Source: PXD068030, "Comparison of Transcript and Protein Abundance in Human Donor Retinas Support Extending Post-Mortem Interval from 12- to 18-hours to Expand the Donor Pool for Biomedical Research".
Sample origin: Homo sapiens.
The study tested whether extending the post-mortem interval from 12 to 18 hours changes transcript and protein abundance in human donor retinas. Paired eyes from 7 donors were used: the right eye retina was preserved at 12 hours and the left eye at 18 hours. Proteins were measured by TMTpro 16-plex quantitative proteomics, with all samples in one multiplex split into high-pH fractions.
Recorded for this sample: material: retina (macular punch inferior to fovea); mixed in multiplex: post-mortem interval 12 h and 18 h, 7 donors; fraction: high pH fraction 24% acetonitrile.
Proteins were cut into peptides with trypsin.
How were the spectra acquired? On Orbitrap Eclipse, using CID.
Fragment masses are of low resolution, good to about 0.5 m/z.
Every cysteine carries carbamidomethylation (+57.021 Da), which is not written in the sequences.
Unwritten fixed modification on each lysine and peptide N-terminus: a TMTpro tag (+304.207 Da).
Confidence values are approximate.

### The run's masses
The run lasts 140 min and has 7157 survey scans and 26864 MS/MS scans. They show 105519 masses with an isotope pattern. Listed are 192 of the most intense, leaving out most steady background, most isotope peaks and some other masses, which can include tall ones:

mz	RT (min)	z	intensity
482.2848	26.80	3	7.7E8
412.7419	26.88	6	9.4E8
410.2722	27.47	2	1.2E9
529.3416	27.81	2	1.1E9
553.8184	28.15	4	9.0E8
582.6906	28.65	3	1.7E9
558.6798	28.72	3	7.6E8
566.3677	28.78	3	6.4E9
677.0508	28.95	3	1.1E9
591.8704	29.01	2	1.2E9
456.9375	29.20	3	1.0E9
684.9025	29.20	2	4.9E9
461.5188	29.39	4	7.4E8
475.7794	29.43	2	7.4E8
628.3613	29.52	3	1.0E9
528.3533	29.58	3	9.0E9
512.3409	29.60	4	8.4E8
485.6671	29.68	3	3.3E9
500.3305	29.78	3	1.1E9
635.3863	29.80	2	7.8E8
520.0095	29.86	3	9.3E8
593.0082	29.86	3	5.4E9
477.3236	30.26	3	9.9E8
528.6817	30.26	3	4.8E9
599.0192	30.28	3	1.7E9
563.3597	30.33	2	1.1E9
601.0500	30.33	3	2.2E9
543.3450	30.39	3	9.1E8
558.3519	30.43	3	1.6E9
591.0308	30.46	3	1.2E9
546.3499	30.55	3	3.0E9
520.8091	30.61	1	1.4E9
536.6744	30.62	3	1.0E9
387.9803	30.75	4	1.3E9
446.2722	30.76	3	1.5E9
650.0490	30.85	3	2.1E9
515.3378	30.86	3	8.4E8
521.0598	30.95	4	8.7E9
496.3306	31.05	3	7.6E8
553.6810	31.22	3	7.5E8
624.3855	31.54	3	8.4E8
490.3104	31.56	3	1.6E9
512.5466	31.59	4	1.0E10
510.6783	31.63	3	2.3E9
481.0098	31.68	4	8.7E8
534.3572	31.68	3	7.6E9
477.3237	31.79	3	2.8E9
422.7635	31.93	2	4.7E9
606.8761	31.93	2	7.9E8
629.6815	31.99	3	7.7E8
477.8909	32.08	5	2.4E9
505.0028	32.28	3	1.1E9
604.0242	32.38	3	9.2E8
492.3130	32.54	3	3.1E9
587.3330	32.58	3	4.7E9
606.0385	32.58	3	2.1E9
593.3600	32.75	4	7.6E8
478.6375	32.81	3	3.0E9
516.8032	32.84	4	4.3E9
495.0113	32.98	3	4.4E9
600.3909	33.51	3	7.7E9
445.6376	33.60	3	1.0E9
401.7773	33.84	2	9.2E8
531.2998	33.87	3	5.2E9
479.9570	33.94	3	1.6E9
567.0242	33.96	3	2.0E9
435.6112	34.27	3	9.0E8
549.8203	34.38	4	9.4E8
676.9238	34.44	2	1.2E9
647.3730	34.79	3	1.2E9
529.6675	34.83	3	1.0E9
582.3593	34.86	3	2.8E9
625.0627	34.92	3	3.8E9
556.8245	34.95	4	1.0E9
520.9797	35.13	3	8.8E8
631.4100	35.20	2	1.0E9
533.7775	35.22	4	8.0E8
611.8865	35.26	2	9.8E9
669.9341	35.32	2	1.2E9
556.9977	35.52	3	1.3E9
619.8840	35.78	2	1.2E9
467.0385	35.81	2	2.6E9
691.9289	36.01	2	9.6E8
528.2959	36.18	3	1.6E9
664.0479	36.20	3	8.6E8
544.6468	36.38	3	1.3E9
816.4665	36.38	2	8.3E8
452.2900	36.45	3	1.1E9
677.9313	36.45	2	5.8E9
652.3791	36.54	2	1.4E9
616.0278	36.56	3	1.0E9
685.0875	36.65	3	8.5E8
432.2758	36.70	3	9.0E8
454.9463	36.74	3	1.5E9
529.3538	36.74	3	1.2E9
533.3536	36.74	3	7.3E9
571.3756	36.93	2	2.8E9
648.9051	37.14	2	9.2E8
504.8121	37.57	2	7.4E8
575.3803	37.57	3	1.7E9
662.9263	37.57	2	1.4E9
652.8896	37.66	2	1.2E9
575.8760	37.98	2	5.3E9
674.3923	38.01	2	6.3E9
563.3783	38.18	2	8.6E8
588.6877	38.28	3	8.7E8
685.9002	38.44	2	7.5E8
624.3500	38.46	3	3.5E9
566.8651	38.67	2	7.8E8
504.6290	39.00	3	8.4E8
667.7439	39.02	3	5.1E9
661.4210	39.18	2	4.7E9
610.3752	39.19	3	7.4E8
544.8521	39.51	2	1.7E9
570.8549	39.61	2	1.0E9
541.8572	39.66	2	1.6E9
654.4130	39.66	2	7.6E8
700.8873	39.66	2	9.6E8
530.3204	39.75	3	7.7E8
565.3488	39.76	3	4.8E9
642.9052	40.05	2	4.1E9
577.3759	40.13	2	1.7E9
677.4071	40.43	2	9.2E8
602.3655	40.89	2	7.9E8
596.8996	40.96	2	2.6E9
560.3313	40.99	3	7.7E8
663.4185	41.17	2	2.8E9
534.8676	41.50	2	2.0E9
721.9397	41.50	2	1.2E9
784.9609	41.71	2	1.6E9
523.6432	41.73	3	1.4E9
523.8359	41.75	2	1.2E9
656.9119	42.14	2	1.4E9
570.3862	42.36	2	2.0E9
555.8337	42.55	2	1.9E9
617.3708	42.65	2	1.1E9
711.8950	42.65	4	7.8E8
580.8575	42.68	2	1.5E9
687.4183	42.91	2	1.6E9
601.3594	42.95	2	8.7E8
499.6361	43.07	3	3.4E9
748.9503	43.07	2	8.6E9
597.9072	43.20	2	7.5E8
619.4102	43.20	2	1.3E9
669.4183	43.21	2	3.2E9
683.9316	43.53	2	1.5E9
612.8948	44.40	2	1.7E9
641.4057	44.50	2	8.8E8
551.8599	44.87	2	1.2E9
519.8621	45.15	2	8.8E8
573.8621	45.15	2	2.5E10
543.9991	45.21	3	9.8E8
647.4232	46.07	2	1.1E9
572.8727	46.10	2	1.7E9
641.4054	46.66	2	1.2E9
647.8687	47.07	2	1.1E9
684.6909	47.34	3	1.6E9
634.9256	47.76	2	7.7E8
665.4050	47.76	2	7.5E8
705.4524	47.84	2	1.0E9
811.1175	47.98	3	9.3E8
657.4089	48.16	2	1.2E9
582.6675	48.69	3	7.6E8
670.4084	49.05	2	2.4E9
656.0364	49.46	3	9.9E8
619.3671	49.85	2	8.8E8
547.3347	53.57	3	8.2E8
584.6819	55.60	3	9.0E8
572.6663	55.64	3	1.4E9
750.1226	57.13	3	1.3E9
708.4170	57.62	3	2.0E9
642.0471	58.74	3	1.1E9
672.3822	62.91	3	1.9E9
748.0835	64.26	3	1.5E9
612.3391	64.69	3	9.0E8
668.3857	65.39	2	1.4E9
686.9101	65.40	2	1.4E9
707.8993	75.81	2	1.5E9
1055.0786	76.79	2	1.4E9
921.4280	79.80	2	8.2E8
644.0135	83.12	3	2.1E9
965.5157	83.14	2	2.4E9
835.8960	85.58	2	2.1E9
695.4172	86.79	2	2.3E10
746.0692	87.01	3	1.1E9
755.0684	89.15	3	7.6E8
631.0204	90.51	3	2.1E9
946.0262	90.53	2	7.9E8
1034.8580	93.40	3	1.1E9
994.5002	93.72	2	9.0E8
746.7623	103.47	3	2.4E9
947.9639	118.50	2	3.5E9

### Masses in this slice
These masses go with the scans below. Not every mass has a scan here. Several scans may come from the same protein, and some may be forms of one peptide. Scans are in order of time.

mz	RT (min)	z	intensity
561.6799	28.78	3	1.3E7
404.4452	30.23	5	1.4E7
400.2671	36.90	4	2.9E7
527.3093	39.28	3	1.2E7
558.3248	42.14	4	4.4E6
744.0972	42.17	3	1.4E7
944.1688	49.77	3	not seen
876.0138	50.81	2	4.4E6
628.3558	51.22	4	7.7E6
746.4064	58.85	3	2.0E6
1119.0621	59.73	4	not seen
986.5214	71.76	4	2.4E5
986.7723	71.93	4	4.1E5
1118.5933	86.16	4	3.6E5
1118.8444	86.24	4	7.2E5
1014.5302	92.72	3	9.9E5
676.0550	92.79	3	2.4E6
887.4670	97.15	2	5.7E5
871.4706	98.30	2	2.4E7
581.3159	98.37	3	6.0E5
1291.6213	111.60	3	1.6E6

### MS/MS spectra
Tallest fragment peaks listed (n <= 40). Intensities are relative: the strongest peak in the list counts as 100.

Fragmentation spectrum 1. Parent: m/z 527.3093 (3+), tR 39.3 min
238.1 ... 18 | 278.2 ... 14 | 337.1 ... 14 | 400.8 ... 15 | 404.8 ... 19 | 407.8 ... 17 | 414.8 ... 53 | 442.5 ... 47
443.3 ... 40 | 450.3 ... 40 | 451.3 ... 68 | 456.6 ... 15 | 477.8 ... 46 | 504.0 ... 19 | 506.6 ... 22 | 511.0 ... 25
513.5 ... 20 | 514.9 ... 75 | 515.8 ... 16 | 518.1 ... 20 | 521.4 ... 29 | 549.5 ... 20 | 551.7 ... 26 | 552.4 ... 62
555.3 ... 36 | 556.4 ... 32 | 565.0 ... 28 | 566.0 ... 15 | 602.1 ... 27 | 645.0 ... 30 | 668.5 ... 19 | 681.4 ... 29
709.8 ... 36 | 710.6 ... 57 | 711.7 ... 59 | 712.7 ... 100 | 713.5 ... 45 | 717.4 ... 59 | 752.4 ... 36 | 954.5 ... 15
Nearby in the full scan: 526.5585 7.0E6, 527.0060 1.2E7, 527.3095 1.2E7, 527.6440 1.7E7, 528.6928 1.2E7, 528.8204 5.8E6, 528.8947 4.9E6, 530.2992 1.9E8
Interpretation: LHLCAETK
Assignment confidence: very strong, 99%
Annotated peaks: 278.2 is b2^2 | 414.8 is b4^2 | 450.3 is b5^2 | 451.3 is y1 | 456.6 is y5^2 | 513.5 is y6^2 | 514.9 is b6^2 | 521.4 is p-H2O^3 | 552.4 is y2 | 555.3 is b2 | 668.5 is b3 | 681.4 is y3 | 752.4 is y4

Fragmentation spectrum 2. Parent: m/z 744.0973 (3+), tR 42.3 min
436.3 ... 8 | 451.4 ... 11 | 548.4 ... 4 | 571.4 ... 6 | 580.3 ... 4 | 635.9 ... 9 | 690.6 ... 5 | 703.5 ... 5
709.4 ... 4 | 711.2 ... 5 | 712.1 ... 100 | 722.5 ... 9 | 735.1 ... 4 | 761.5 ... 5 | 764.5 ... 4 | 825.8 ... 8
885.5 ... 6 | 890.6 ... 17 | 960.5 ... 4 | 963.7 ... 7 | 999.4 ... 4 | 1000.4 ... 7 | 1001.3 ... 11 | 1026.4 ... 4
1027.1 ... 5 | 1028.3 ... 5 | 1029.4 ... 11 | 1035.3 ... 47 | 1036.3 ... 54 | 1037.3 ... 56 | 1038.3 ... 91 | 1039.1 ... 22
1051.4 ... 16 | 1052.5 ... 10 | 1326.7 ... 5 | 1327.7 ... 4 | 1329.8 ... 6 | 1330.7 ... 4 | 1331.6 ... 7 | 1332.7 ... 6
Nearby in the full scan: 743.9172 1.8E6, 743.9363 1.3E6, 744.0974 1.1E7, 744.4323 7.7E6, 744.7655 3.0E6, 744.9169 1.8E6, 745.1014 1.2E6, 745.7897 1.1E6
Interpretation: GVLEQEEKEEK
Assignment confidence: strong, 90%
Annotated peaks: 451.4 is y1 | 571.4 is y4^2 | 580.3 is y2 | 635.9 is y5^2 | 703.5 is b4 | 709.4 is y3 | 761.5 is b8^2 | 764.5 is y7^2 | 885.5 is y9^2 | 890.6 is b10^2 | 960.5 is b6

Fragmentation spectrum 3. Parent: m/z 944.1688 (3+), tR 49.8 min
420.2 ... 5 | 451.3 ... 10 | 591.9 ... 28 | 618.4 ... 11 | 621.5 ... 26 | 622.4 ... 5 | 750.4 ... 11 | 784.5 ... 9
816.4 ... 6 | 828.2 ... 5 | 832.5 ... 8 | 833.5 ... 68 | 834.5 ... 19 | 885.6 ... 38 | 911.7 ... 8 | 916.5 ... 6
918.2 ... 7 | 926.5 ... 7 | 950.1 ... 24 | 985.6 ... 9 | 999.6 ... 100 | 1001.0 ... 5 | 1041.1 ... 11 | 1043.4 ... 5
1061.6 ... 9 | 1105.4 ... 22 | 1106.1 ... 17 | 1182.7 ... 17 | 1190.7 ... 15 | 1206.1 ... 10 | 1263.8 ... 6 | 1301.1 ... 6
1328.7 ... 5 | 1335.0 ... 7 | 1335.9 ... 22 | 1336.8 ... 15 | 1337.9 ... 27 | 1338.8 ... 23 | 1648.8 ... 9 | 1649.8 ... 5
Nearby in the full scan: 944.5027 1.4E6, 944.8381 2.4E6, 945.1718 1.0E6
Interpretation: DCAVKPCQSDEVPDGIK
Assignment confidence: very strong, 99%
Annotated peaks: 420.2 is b1 | 451.3 is y1 | 591.9 is b5^2 | 621.5 is y3 | 622.4 is y3 13C | 750.4 is b4 | 784.5 is b8^2 | 828.2 is b9^2 | 833.5 is y5 | 834.5 is y5 13C | 885.6 is b10^2 | 950.1 is b11^2 | 999.6 is b12^2 | 1041.1 is y13^2 | 1061.6 is y7 | 1105.4 is b14^2 | 1182.7 is b5 | 1190.7 is b16^2 | 1206.1 is y16^2 | 1263.8 is y9 | 1648.8 is y12 | 1649.8 is y12 13C

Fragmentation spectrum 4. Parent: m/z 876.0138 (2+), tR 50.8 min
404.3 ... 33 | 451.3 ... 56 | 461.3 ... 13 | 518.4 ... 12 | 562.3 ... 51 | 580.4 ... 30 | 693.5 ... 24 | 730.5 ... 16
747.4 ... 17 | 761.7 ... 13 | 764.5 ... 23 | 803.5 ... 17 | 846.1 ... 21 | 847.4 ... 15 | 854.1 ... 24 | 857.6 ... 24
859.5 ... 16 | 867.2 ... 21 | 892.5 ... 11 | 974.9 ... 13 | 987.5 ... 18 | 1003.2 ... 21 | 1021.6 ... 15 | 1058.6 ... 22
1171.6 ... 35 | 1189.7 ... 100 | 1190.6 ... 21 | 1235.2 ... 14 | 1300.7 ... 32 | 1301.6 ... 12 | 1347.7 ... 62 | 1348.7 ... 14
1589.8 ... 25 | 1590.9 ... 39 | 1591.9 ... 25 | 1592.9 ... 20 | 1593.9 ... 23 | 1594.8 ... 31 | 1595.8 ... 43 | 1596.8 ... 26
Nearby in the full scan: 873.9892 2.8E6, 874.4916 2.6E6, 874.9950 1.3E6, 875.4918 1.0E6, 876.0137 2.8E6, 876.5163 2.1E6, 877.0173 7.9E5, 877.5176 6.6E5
Interpretation: VEIDPVTNQK
Assignment confidence: strong, 90%
Annotated peaks: 404.3 is b1 | 451.3 is y1 | 562.3 is y2-NH3 | 693.5 is y3 | 867.2 is p-H2O^2 | 1058.6 is b7 | 1300.7 is b9 | 1301.6 is b9 13C | 1347.7 is y9 | 1348.7 is y9 13C

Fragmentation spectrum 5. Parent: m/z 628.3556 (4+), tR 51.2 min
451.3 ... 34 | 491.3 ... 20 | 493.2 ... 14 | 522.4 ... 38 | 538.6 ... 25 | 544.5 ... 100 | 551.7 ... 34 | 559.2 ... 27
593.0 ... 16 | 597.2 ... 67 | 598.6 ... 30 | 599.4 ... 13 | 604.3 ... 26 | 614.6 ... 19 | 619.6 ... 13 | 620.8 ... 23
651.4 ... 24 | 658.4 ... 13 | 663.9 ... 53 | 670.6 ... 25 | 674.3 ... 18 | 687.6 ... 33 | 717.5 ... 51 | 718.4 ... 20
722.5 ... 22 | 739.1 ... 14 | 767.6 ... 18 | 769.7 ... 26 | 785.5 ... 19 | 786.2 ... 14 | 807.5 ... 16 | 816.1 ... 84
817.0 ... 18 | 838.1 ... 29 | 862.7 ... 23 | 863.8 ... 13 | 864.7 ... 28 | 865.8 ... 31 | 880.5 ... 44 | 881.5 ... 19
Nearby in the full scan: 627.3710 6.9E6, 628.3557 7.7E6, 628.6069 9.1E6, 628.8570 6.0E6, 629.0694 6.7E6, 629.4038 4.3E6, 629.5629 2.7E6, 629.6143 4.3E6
Interpretation: ADIIYPGHGPVIHNAEAK
Assignment confidence: very strong, 99%
Annotated peaks: 451.3 is y1 | 491.3 is b2 | 522.4 is y2 | 544.5 is y13^3 | 597.2 is b14^3 | 604.3 is b3 | 651.4 is y3 | 670.6 is y10^2 | 687.6 is b17^3 | 717.5 is b4 | 718.4 is b4 13C | 722.5 is y4 | 739.1 is y11^2 | 767.6 is y12^2 | 769.7 is b12^2 | 816.1 is y13^2 | 838.1 is b13^2 | 880.5 is b5 | 881.5 is b5 13C

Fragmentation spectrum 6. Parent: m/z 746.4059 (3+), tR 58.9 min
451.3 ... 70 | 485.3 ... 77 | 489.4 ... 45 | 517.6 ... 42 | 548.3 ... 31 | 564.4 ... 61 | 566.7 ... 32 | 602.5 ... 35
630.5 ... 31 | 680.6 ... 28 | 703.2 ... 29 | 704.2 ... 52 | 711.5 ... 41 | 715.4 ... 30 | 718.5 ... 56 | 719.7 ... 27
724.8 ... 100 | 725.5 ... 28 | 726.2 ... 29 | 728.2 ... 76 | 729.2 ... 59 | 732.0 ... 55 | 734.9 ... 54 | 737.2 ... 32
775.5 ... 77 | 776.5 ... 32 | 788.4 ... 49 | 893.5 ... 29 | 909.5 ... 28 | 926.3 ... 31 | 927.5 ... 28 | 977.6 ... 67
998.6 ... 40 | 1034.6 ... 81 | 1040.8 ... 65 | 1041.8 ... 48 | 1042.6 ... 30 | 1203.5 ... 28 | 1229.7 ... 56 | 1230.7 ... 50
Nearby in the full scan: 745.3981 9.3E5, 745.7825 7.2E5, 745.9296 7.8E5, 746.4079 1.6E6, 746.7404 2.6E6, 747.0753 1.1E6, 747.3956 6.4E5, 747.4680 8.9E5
Interpretation: SYYGPPYAGPGVTHVIVR
Assignment confidence: strong, 90%
Annotated peaks: 489.4 is y9^2 | 718.5 is b3 | 719.7 is b3 13C | 732.0 is y14^2 | 775.5 is b4 | 776.5 is b4 13C | 926.3 is b15^2 | 977.6 is y9 | 1034.6 is y10 | 1203.5 is b8

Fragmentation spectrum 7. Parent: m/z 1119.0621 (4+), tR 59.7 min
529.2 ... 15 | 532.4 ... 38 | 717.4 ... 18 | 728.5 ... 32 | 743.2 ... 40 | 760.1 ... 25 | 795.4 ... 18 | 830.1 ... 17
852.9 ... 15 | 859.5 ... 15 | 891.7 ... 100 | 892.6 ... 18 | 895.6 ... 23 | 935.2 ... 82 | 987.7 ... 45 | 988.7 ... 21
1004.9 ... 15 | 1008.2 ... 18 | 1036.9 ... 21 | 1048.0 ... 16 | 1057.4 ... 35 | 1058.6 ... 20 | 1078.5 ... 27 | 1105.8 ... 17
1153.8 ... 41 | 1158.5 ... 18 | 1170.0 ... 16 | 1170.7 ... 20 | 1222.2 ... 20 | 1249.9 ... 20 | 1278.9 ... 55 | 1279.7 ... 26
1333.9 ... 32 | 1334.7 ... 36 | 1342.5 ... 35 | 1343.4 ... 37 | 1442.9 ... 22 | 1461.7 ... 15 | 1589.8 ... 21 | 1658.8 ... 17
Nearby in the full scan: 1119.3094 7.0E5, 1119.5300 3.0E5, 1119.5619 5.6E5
Interpretation: QVPVMQGTGMQGASIQGGSQPGGFSPGQNQVTPQDHEK
Assignment confidence: strong, 90%
Annotated peaks: 529.2 is y6^2 | 532.4 is b2 | 717.4 is y3 | 728.5 is b4 | 760.1 is b12^2 | 852.9 is y22^3 | 859.5 is b5 | 891.7 is y13^2 | 895.6 is y23^3 or b15^2 | 935.2 is y14^2 | 987.7 is b6 | 988.7 is b6 13C | 1004.9 is y27^3 | 1048.0 is y28^3 | 1057.4 is y6 | 1058.6 is y6 13C | 1158.5 is y7 | 1278.9 is y22^2 | 1333.9 is b10 or y23-H2O^2 | 1342.5 is y23^2 | 1442.9 is y25^2 | 1461.7 is b11 | 1589.8 is b13

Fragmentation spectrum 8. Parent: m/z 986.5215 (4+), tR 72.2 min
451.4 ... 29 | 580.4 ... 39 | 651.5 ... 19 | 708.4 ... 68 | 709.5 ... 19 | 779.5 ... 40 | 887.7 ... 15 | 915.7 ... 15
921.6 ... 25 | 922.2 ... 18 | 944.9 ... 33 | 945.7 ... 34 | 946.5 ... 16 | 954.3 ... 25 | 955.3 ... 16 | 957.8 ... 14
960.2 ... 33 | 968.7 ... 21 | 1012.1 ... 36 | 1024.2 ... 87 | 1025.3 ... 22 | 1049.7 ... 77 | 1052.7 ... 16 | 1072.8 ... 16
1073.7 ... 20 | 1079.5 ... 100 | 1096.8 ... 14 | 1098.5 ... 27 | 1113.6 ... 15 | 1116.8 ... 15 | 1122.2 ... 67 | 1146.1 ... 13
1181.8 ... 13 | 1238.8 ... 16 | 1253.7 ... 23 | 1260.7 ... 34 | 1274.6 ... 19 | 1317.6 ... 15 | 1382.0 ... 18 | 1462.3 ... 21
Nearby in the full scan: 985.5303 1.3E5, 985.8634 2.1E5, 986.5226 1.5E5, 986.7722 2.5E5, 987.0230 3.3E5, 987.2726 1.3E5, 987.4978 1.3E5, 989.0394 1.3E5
Interpretation: EVELNELEPEKQPM(+15.99)NAASGAAMSLAGAEK
Assignment confidence: strong, 95%
Annotated peaks: 451.4 is y1 | 580.4 is y2 | 651.5 is y3 | 708.4 is y4 | 709.5 is y4 13C | 779.5 is y5 | 960.2 is b11^2 | 1024.2 is b12^2 | 1072.8 is b13^2 | 1113.6 is b7-H2O | 1146.1 is b14^2 | 1238.8 is b16^2 | 1260.7 is b8 | 1274.6 is b17^2 | 1317.6 is b18^2 | 1382.0 is b20^2

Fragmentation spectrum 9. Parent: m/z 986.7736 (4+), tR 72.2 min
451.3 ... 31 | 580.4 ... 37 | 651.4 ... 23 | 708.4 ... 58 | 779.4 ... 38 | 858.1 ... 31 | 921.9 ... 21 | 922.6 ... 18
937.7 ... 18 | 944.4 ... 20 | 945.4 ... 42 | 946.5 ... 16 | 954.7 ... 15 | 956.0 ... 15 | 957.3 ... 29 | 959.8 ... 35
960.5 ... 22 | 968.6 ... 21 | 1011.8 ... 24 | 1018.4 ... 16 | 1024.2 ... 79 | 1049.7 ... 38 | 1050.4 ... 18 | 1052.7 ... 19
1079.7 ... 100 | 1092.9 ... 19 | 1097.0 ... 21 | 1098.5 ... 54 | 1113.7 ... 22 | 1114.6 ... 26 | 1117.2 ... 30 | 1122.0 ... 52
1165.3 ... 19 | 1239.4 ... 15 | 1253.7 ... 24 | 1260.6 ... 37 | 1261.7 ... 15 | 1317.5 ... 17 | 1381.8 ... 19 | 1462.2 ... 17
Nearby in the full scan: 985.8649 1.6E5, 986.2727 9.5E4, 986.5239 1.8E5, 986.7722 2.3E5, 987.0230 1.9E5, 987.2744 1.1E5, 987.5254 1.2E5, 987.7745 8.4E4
Interpretation: EVELNELEPEKQPM(+15.99)NAASGAAMSLAGAEK via the M+1 peak
Assignment confidence: moderate, 65%
Also possible: EVELNELEPEKQPMNAASGAAM(+15.99)SLAGAEK via the M+1 peak (very weak, 15%); EVELNELEPEKQP(+15.99)MNAASGAAMSLAGAEK via the M+1 peak (very weak, 10%)
Annotated peaks, assuming the first: 451.3 is y1 | 580.4 is y2 | 651.4 is y3 | 708.4 is y4 | 779.4 is y5 | 959.8 is b11^2 | 1018.4 is b6 | 1024.2 is b12^2 | 1114.6 is b7-NH3 | 1260.6 is b8 | 1261.7 is b8 13C | 1381.8 is b20^2

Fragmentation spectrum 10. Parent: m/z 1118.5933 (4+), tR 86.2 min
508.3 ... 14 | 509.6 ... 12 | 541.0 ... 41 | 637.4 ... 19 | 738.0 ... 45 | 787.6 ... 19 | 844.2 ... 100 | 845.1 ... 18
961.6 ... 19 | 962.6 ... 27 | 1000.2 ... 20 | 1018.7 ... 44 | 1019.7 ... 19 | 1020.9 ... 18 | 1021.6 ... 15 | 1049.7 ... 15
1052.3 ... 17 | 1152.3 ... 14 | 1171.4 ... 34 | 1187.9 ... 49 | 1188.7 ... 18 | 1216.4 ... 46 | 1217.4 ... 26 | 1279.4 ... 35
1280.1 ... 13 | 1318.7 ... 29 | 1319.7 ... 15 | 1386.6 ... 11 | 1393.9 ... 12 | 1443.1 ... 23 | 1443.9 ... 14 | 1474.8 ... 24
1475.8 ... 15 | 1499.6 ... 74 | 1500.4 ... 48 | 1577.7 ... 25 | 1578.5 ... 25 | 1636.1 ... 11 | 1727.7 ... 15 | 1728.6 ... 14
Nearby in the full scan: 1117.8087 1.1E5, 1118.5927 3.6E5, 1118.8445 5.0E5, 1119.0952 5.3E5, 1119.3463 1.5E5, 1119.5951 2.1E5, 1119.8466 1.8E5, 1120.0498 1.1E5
Interpretation: EDKVPGPLEIPSGMEDAGPGADIIGVN(+0.98)GQGPNLEGK
Assignment confidence: moderate, 70%
Annotated peaks: 508.3 is y2 | 541.0 is b4^2 | 637.4 is y3 | 738.0 is y12^2 | 787.6 is b9^2 | 844.2 is b10^2 | 961.6 is y6 | 1018.7 is y7 | 1019.7 is y7 13C | 1049.7 is y19^2 | 1152.3 is b16^2 | 1187.9 is b17^2 | 1216.4 is b18^2 | 1318.7 is y10 | 1319.7 is y10 13C | 1386.6 is b22^2 | 1443.1 is b23^2 | 1474.8 is y12 | 1475.8 is y12 13C | 1499.6 is b24^2 | 1577.7 is b26^2 | 1727.7 is b29^2

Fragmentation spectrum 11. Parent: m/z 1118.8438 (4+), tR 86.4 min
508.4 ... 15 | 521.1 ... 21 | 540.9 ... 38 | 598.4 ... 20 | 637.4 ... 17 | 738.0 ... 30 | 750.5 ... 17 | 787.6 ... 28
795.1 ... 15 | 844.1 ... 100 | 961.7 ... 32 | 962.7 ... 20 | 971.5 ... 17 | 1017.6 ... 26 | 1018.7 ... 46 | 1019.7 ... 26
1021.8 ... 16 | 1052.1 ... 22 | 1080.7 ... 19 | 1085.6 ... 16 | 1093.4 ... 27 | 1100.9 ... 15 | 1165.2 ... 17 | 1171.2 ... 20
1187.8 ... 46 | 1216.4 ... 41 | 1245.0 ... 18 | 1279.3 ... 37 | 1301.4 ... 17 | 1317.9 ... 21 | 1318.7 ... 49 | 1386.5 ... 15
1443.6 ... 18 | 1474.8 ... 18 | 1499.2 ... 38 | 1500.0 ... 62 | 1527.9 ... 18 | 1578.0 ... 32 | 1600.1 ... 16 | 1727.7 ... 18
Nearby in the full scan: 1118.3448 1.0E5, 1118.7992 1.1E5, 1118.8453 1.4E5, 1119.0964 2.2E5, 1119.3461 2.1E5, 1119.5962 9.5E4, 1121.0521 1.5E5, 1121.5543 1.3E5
Interpretation: EDKVPGPLEIPSGMEDAGPGADIIGVN(+0.98)GQGPNLEGK via the M+1 peak
Assignment confidence: moderate, 80%
Also possible: EDKVPGPLEIPSGMEDAGPGADIIGVNGQGPN(+0.98)LEGK via the M+1 peak (very weak, 10%)
Annotated peaks, assuming the first: 508.4 is y2 | 540.9 is b4^2 | 637.4 is y3 | 738.0 is y12^2 | 750.5 is y4 | 787.6 is b9^2 | 844.1 is b10^2 | 961.7 is y6 | 962.7 is y6 13C | 1018.7 is y7 | 1019.7 is y7 13C | 1080.7 is b4 | 1187.8 is b17^2 | 1216.4 is b18^2 | 1301.4 is y24^2 | 1318.7 is y10 | 1386.5 is b22^2 | 1474.8 is y12 | 1499.2 is b24^2 | 1527.9 is b25^2 | 1727.7 is b29^2

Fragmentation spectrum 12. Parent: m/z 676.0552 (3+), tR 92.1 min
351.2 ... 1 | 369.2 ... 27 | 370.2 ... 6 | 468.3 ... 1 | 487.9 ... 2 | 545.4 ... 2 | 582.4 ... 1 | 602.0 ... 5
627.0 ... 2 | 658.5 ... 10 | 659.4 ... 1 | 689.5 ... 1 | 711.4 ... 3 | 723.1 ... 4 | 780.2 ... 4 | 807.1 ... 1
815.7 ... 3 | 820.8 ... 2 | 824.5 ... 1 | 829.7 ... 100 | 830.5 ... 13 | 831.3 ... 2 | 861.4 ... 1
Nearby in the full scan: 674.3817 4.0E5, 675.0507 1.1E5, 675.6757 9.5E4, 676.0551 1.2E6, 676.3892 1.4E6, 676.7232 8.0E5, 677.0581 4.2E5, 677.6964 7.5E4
Interpretation: SVVVN(+0.98)GIDLLENVPPR
Assignment confidence: strong, 85%
Annotated peaks: 369.2 is y3 | 370.2 is y3 13C | 602.0 is b9^2 | 658.5 is b10^2 | 711.4 is y6 | 723.1 is b11^2 | 780.2 is b12^2 | 829.7 is b13^2

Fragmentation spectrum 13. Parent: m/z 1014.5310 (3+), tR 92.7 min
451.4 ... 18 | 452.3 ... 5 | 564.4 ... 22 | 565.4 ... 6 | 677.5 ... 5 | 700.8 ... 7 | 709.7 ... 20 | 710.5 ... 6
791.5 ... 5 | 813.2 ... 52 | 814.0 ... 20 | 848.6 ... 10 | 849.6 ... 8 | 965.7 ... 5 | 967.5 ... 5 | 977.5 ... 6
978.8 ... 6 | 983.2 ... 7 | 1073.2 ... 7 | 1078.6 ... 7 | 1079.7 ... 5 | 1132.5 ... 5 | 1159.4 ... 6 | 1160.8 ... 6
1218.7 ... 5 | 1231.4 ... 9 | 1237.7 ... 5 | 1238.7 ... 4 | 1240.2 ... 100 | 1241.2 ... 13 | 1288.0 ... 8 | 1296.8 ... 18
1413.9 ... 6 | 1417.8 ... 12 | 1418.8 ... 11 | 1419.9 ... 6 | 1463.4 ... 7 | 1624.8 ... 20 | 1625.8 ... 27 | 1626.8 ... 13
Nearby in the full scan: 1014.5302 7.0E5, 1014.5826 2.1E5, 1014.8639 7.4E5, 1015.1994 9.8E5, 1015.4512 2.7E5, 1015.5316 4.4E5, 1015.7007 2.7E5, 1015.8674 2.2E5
Interpretation: QQADFDDLCNLPELTEGNLLK
Assignment confidence: very strong, 99%
Annotated peaks: 451.4 is y1 | 452.3 is y1 13C | 564.4 is y2 | 565.4 is y2 13C | 677.5 is y3 | 709.7 is y10^2 | 791.5 is y4 | 813.2 is b11^2 | 848.6 is y5 | 977.5 is y6 | 1078.6 is y7 | 1079.7 is y7 13C | 1237.7 is b8 | 1238.7 is b8 13C | 1417.8 is y10 | 1418.8 is y10 13C | 1624.8 is b11

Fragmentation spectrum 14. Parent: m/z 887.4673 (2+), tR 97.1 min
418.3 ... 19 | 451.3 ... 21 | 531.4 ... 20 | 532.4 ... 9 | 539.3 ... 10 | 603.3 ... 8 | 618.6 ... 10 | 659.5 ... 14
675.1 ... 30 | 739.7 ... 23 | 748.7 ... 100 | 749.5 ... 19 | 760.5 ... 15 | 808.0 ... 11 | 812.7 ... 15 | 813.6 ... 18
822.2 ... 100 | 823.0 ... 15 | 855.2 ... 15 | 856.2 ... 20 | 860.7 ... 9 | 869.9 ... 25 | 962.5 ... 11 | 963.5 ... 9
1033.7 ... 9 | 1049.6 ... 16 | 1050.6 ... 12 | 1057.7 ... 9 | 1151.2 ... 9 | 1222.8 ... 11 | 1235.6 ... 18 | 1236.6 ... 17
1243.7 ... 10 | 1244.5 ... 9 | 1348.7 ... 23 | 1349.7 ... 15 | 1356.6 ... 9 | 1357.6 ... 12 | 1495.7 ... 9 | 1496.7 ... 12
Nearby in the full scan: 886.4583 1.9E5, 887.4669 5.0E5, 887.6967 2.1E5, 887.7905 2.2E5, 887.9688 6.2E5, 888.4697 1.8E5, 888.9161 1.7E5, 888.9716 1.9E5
Interpretation: IIGATDSSGELM(+15.99)FL
Assignment confidence: very strong, 99%
Annotated peaks: 418.3 is b1 | 531.4 is b2 | 532.4 is b2 13C | 539.3 is y4 | 659.5 is b4 | 760.5 is b5 | 962.5 is b7 | 1049.6 is b8 | 1050.6 is b8 13C | 1235.6 is b10 | 1243.7 is y12 | 1244.5 is y12 13C | 1348.7 is b11 | 1349.7 is b11 13C | 1356.6 is y13 | 1495.7 is b12

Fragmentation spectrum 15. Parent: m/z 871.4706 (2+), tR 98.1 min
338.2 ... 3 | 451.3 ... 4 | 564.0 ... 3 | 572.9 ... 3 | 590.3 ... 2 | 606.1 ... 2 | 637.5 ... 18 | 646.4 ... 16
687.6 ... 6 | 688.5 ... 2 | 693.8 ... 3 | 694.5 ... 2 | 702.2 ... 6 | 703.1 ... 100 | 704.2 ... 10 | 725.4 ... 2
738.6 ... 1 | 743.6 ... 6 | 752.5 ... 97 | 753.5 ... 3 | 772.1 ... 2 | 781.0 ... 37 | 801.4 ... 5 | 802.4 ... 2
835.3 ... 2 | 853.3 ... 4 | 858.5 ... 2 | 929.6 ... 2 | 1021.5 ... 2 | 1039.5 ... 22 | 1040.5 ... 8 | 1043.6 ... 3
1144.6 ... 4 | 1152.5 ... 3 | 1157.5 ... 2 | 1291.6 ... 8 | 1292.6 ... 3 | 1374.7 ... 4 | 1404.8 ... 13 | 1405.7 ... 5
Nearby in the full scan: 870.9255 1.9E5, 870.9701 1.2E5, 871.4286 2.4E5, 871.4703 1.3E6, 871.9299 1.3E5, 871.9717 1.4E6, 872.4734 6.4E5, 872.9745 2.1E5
Interpretation: DGLLPENTFIVGY
Assignment confidence: very strong, 99%
Annotated peaks: 338.2 is y3 | 451.3 is y4 | 590.3 is b3 | 929.6 is b6 | 1021.5 is y9-H2O | 1039.5 is y9 | 1040.5 is y9 13C | 1043.6 is b7 | 1144.6 is b8 | 1152.5 is y10 | 1291.6 is b9 | 1292.6 is b9 13C | 1404.8 is b10 | 1405.7 is b10 13C

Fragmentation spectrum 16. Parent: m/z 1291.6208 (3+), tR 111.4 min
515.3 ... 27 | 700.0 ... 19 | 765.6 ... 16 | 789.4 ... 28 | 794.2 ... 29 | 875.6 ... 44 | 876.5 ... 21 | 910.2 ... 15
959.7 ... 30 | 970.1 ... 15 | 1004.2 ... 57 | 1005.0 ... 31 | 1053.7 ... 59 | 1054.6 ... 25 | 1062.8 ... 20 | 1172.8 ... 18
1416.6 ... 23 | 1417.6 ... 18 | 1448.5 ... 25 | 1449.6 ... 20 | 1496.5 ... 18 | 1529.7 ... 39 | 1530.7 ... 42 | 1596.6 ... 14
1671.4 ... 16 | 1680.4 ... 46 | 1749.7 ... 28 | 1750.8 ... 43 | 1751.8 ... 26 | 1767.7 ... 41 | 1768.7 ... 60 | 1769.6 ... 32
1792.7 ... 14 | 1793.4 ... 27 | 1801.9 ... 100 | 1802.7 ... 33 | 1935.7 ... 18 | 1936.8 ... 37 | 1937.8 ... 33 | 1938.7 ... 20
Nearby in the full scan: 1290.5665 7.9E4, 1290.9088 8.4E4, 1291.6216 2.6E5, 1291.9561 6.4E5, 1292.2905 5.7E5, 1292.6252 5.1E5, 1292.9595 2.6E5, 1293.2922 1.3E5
Interpretation: TAQAIFDDSYLGYSVAVGDFN(+0.98)GDGIDDFVSGVPR
Assignment confidence: moderate, 75%
Annotated peaks: 515.3 is y5 | 789.4 is b5 | 1053.7 is b17^2 | 1062.8 is y21^2 | 1172.8 is y23^2 | 1416.6 is b10 | 1417.6 is b10 13C | 1448.5 is y14 | 1449.6 is y14 13C | 1529.7 is b11 | 1530.7 is b11 13C | 1749.7 is b13 or y17-H2O | 1767.7 is y17

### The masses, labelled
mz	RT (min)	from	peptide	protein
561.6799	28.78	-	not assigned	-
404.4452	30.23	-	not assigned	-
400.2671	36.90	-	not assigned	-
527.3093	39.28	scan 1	LHLCAETK	PLEKHB1 (or a close relative)
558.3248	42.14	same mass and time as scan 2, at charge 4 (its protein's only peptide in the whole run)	GVLEQEEKEEK	CLGN (rests on one peptide)
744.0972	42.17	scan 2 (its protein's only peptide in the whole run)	GVLEQEEKEEK	CLGN (rests on one peptide)
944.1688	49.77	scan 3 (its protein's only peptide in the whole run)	DCAVKPCQSDEVPDGIK	ERO1A (rests on one peptide)
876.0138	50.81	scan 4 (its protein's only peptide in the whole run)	VEIDPVTNQK	MAPKAP1 (rests on one peptide)
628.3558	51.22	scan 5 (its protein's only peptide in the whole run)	ADIIYPGHGPVIHNAEAK	LACTB2 (rests on one peptide)
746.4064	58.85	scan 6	SYYGPPYAGPGVTHVIVR	PLEKHB1 (or a close relative)
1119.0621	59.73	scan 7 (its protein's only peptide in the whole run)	QVPVMQGTGMQGASIQGGSQPGGFSPGQNQVTPQDHEK	CSTF2 (rests on one peptide)
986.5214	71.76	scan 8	EVELNELEPEKQPM(+15.99)NAASGAAMSLAGAEK	SLC3A2
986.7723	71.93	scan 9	EVELNELEPEKQPM(+15.99)NAASGAAMSLAGAEK via the M+1 peak (site uncertain)	SLC3A2
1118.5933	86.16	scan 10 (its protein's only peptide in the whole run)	EDKVPGPLEIPSGMEDAGPGADIIGVN(+0.98)GQGPNLEGK (uncertain)	NES, if the peptide is right (rests on one peptide)
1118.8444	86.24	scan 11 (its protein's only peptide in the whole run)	EDKVPGPLEIPSGMEDAGPGADIIGVN(+0.98)GQGPNLEGK via the M+1 peak (uncertain)	NES (rests on one peptide)
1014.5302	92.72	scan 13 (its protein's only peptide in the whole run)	QQADFDDLCNLPELTEGNLLK	MYO9B (rests on one peptide)
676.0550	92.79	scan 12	SVVVN(+0.98)GIDLLENVPPR	CORO2B
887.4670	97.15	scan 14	IIGATDSSGELM(+15.99)FL	CBX1 (or a close relative)
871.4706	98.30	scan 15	DGLLPENTFIVGY	G6PD
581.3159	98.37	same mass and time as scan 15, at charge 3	DGLLPENTFIVGY	G6PD
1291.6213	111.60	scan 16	TAQAIFDDSYLGYSVAVGDFN(+0.98)GDGIDDFVSGVPR (uncertain)	ITGAV, if the peptide is right

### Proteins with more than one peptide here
- Scans 1 and 6: 2 peptides of Isoform 2 of Pleckstrin homology domain-containing family B member 1 (PLEKHB1, Q9UF11-2). These scans cover residues 106-113 and 156-173 of its 208 residues. Each could also come from a close relative.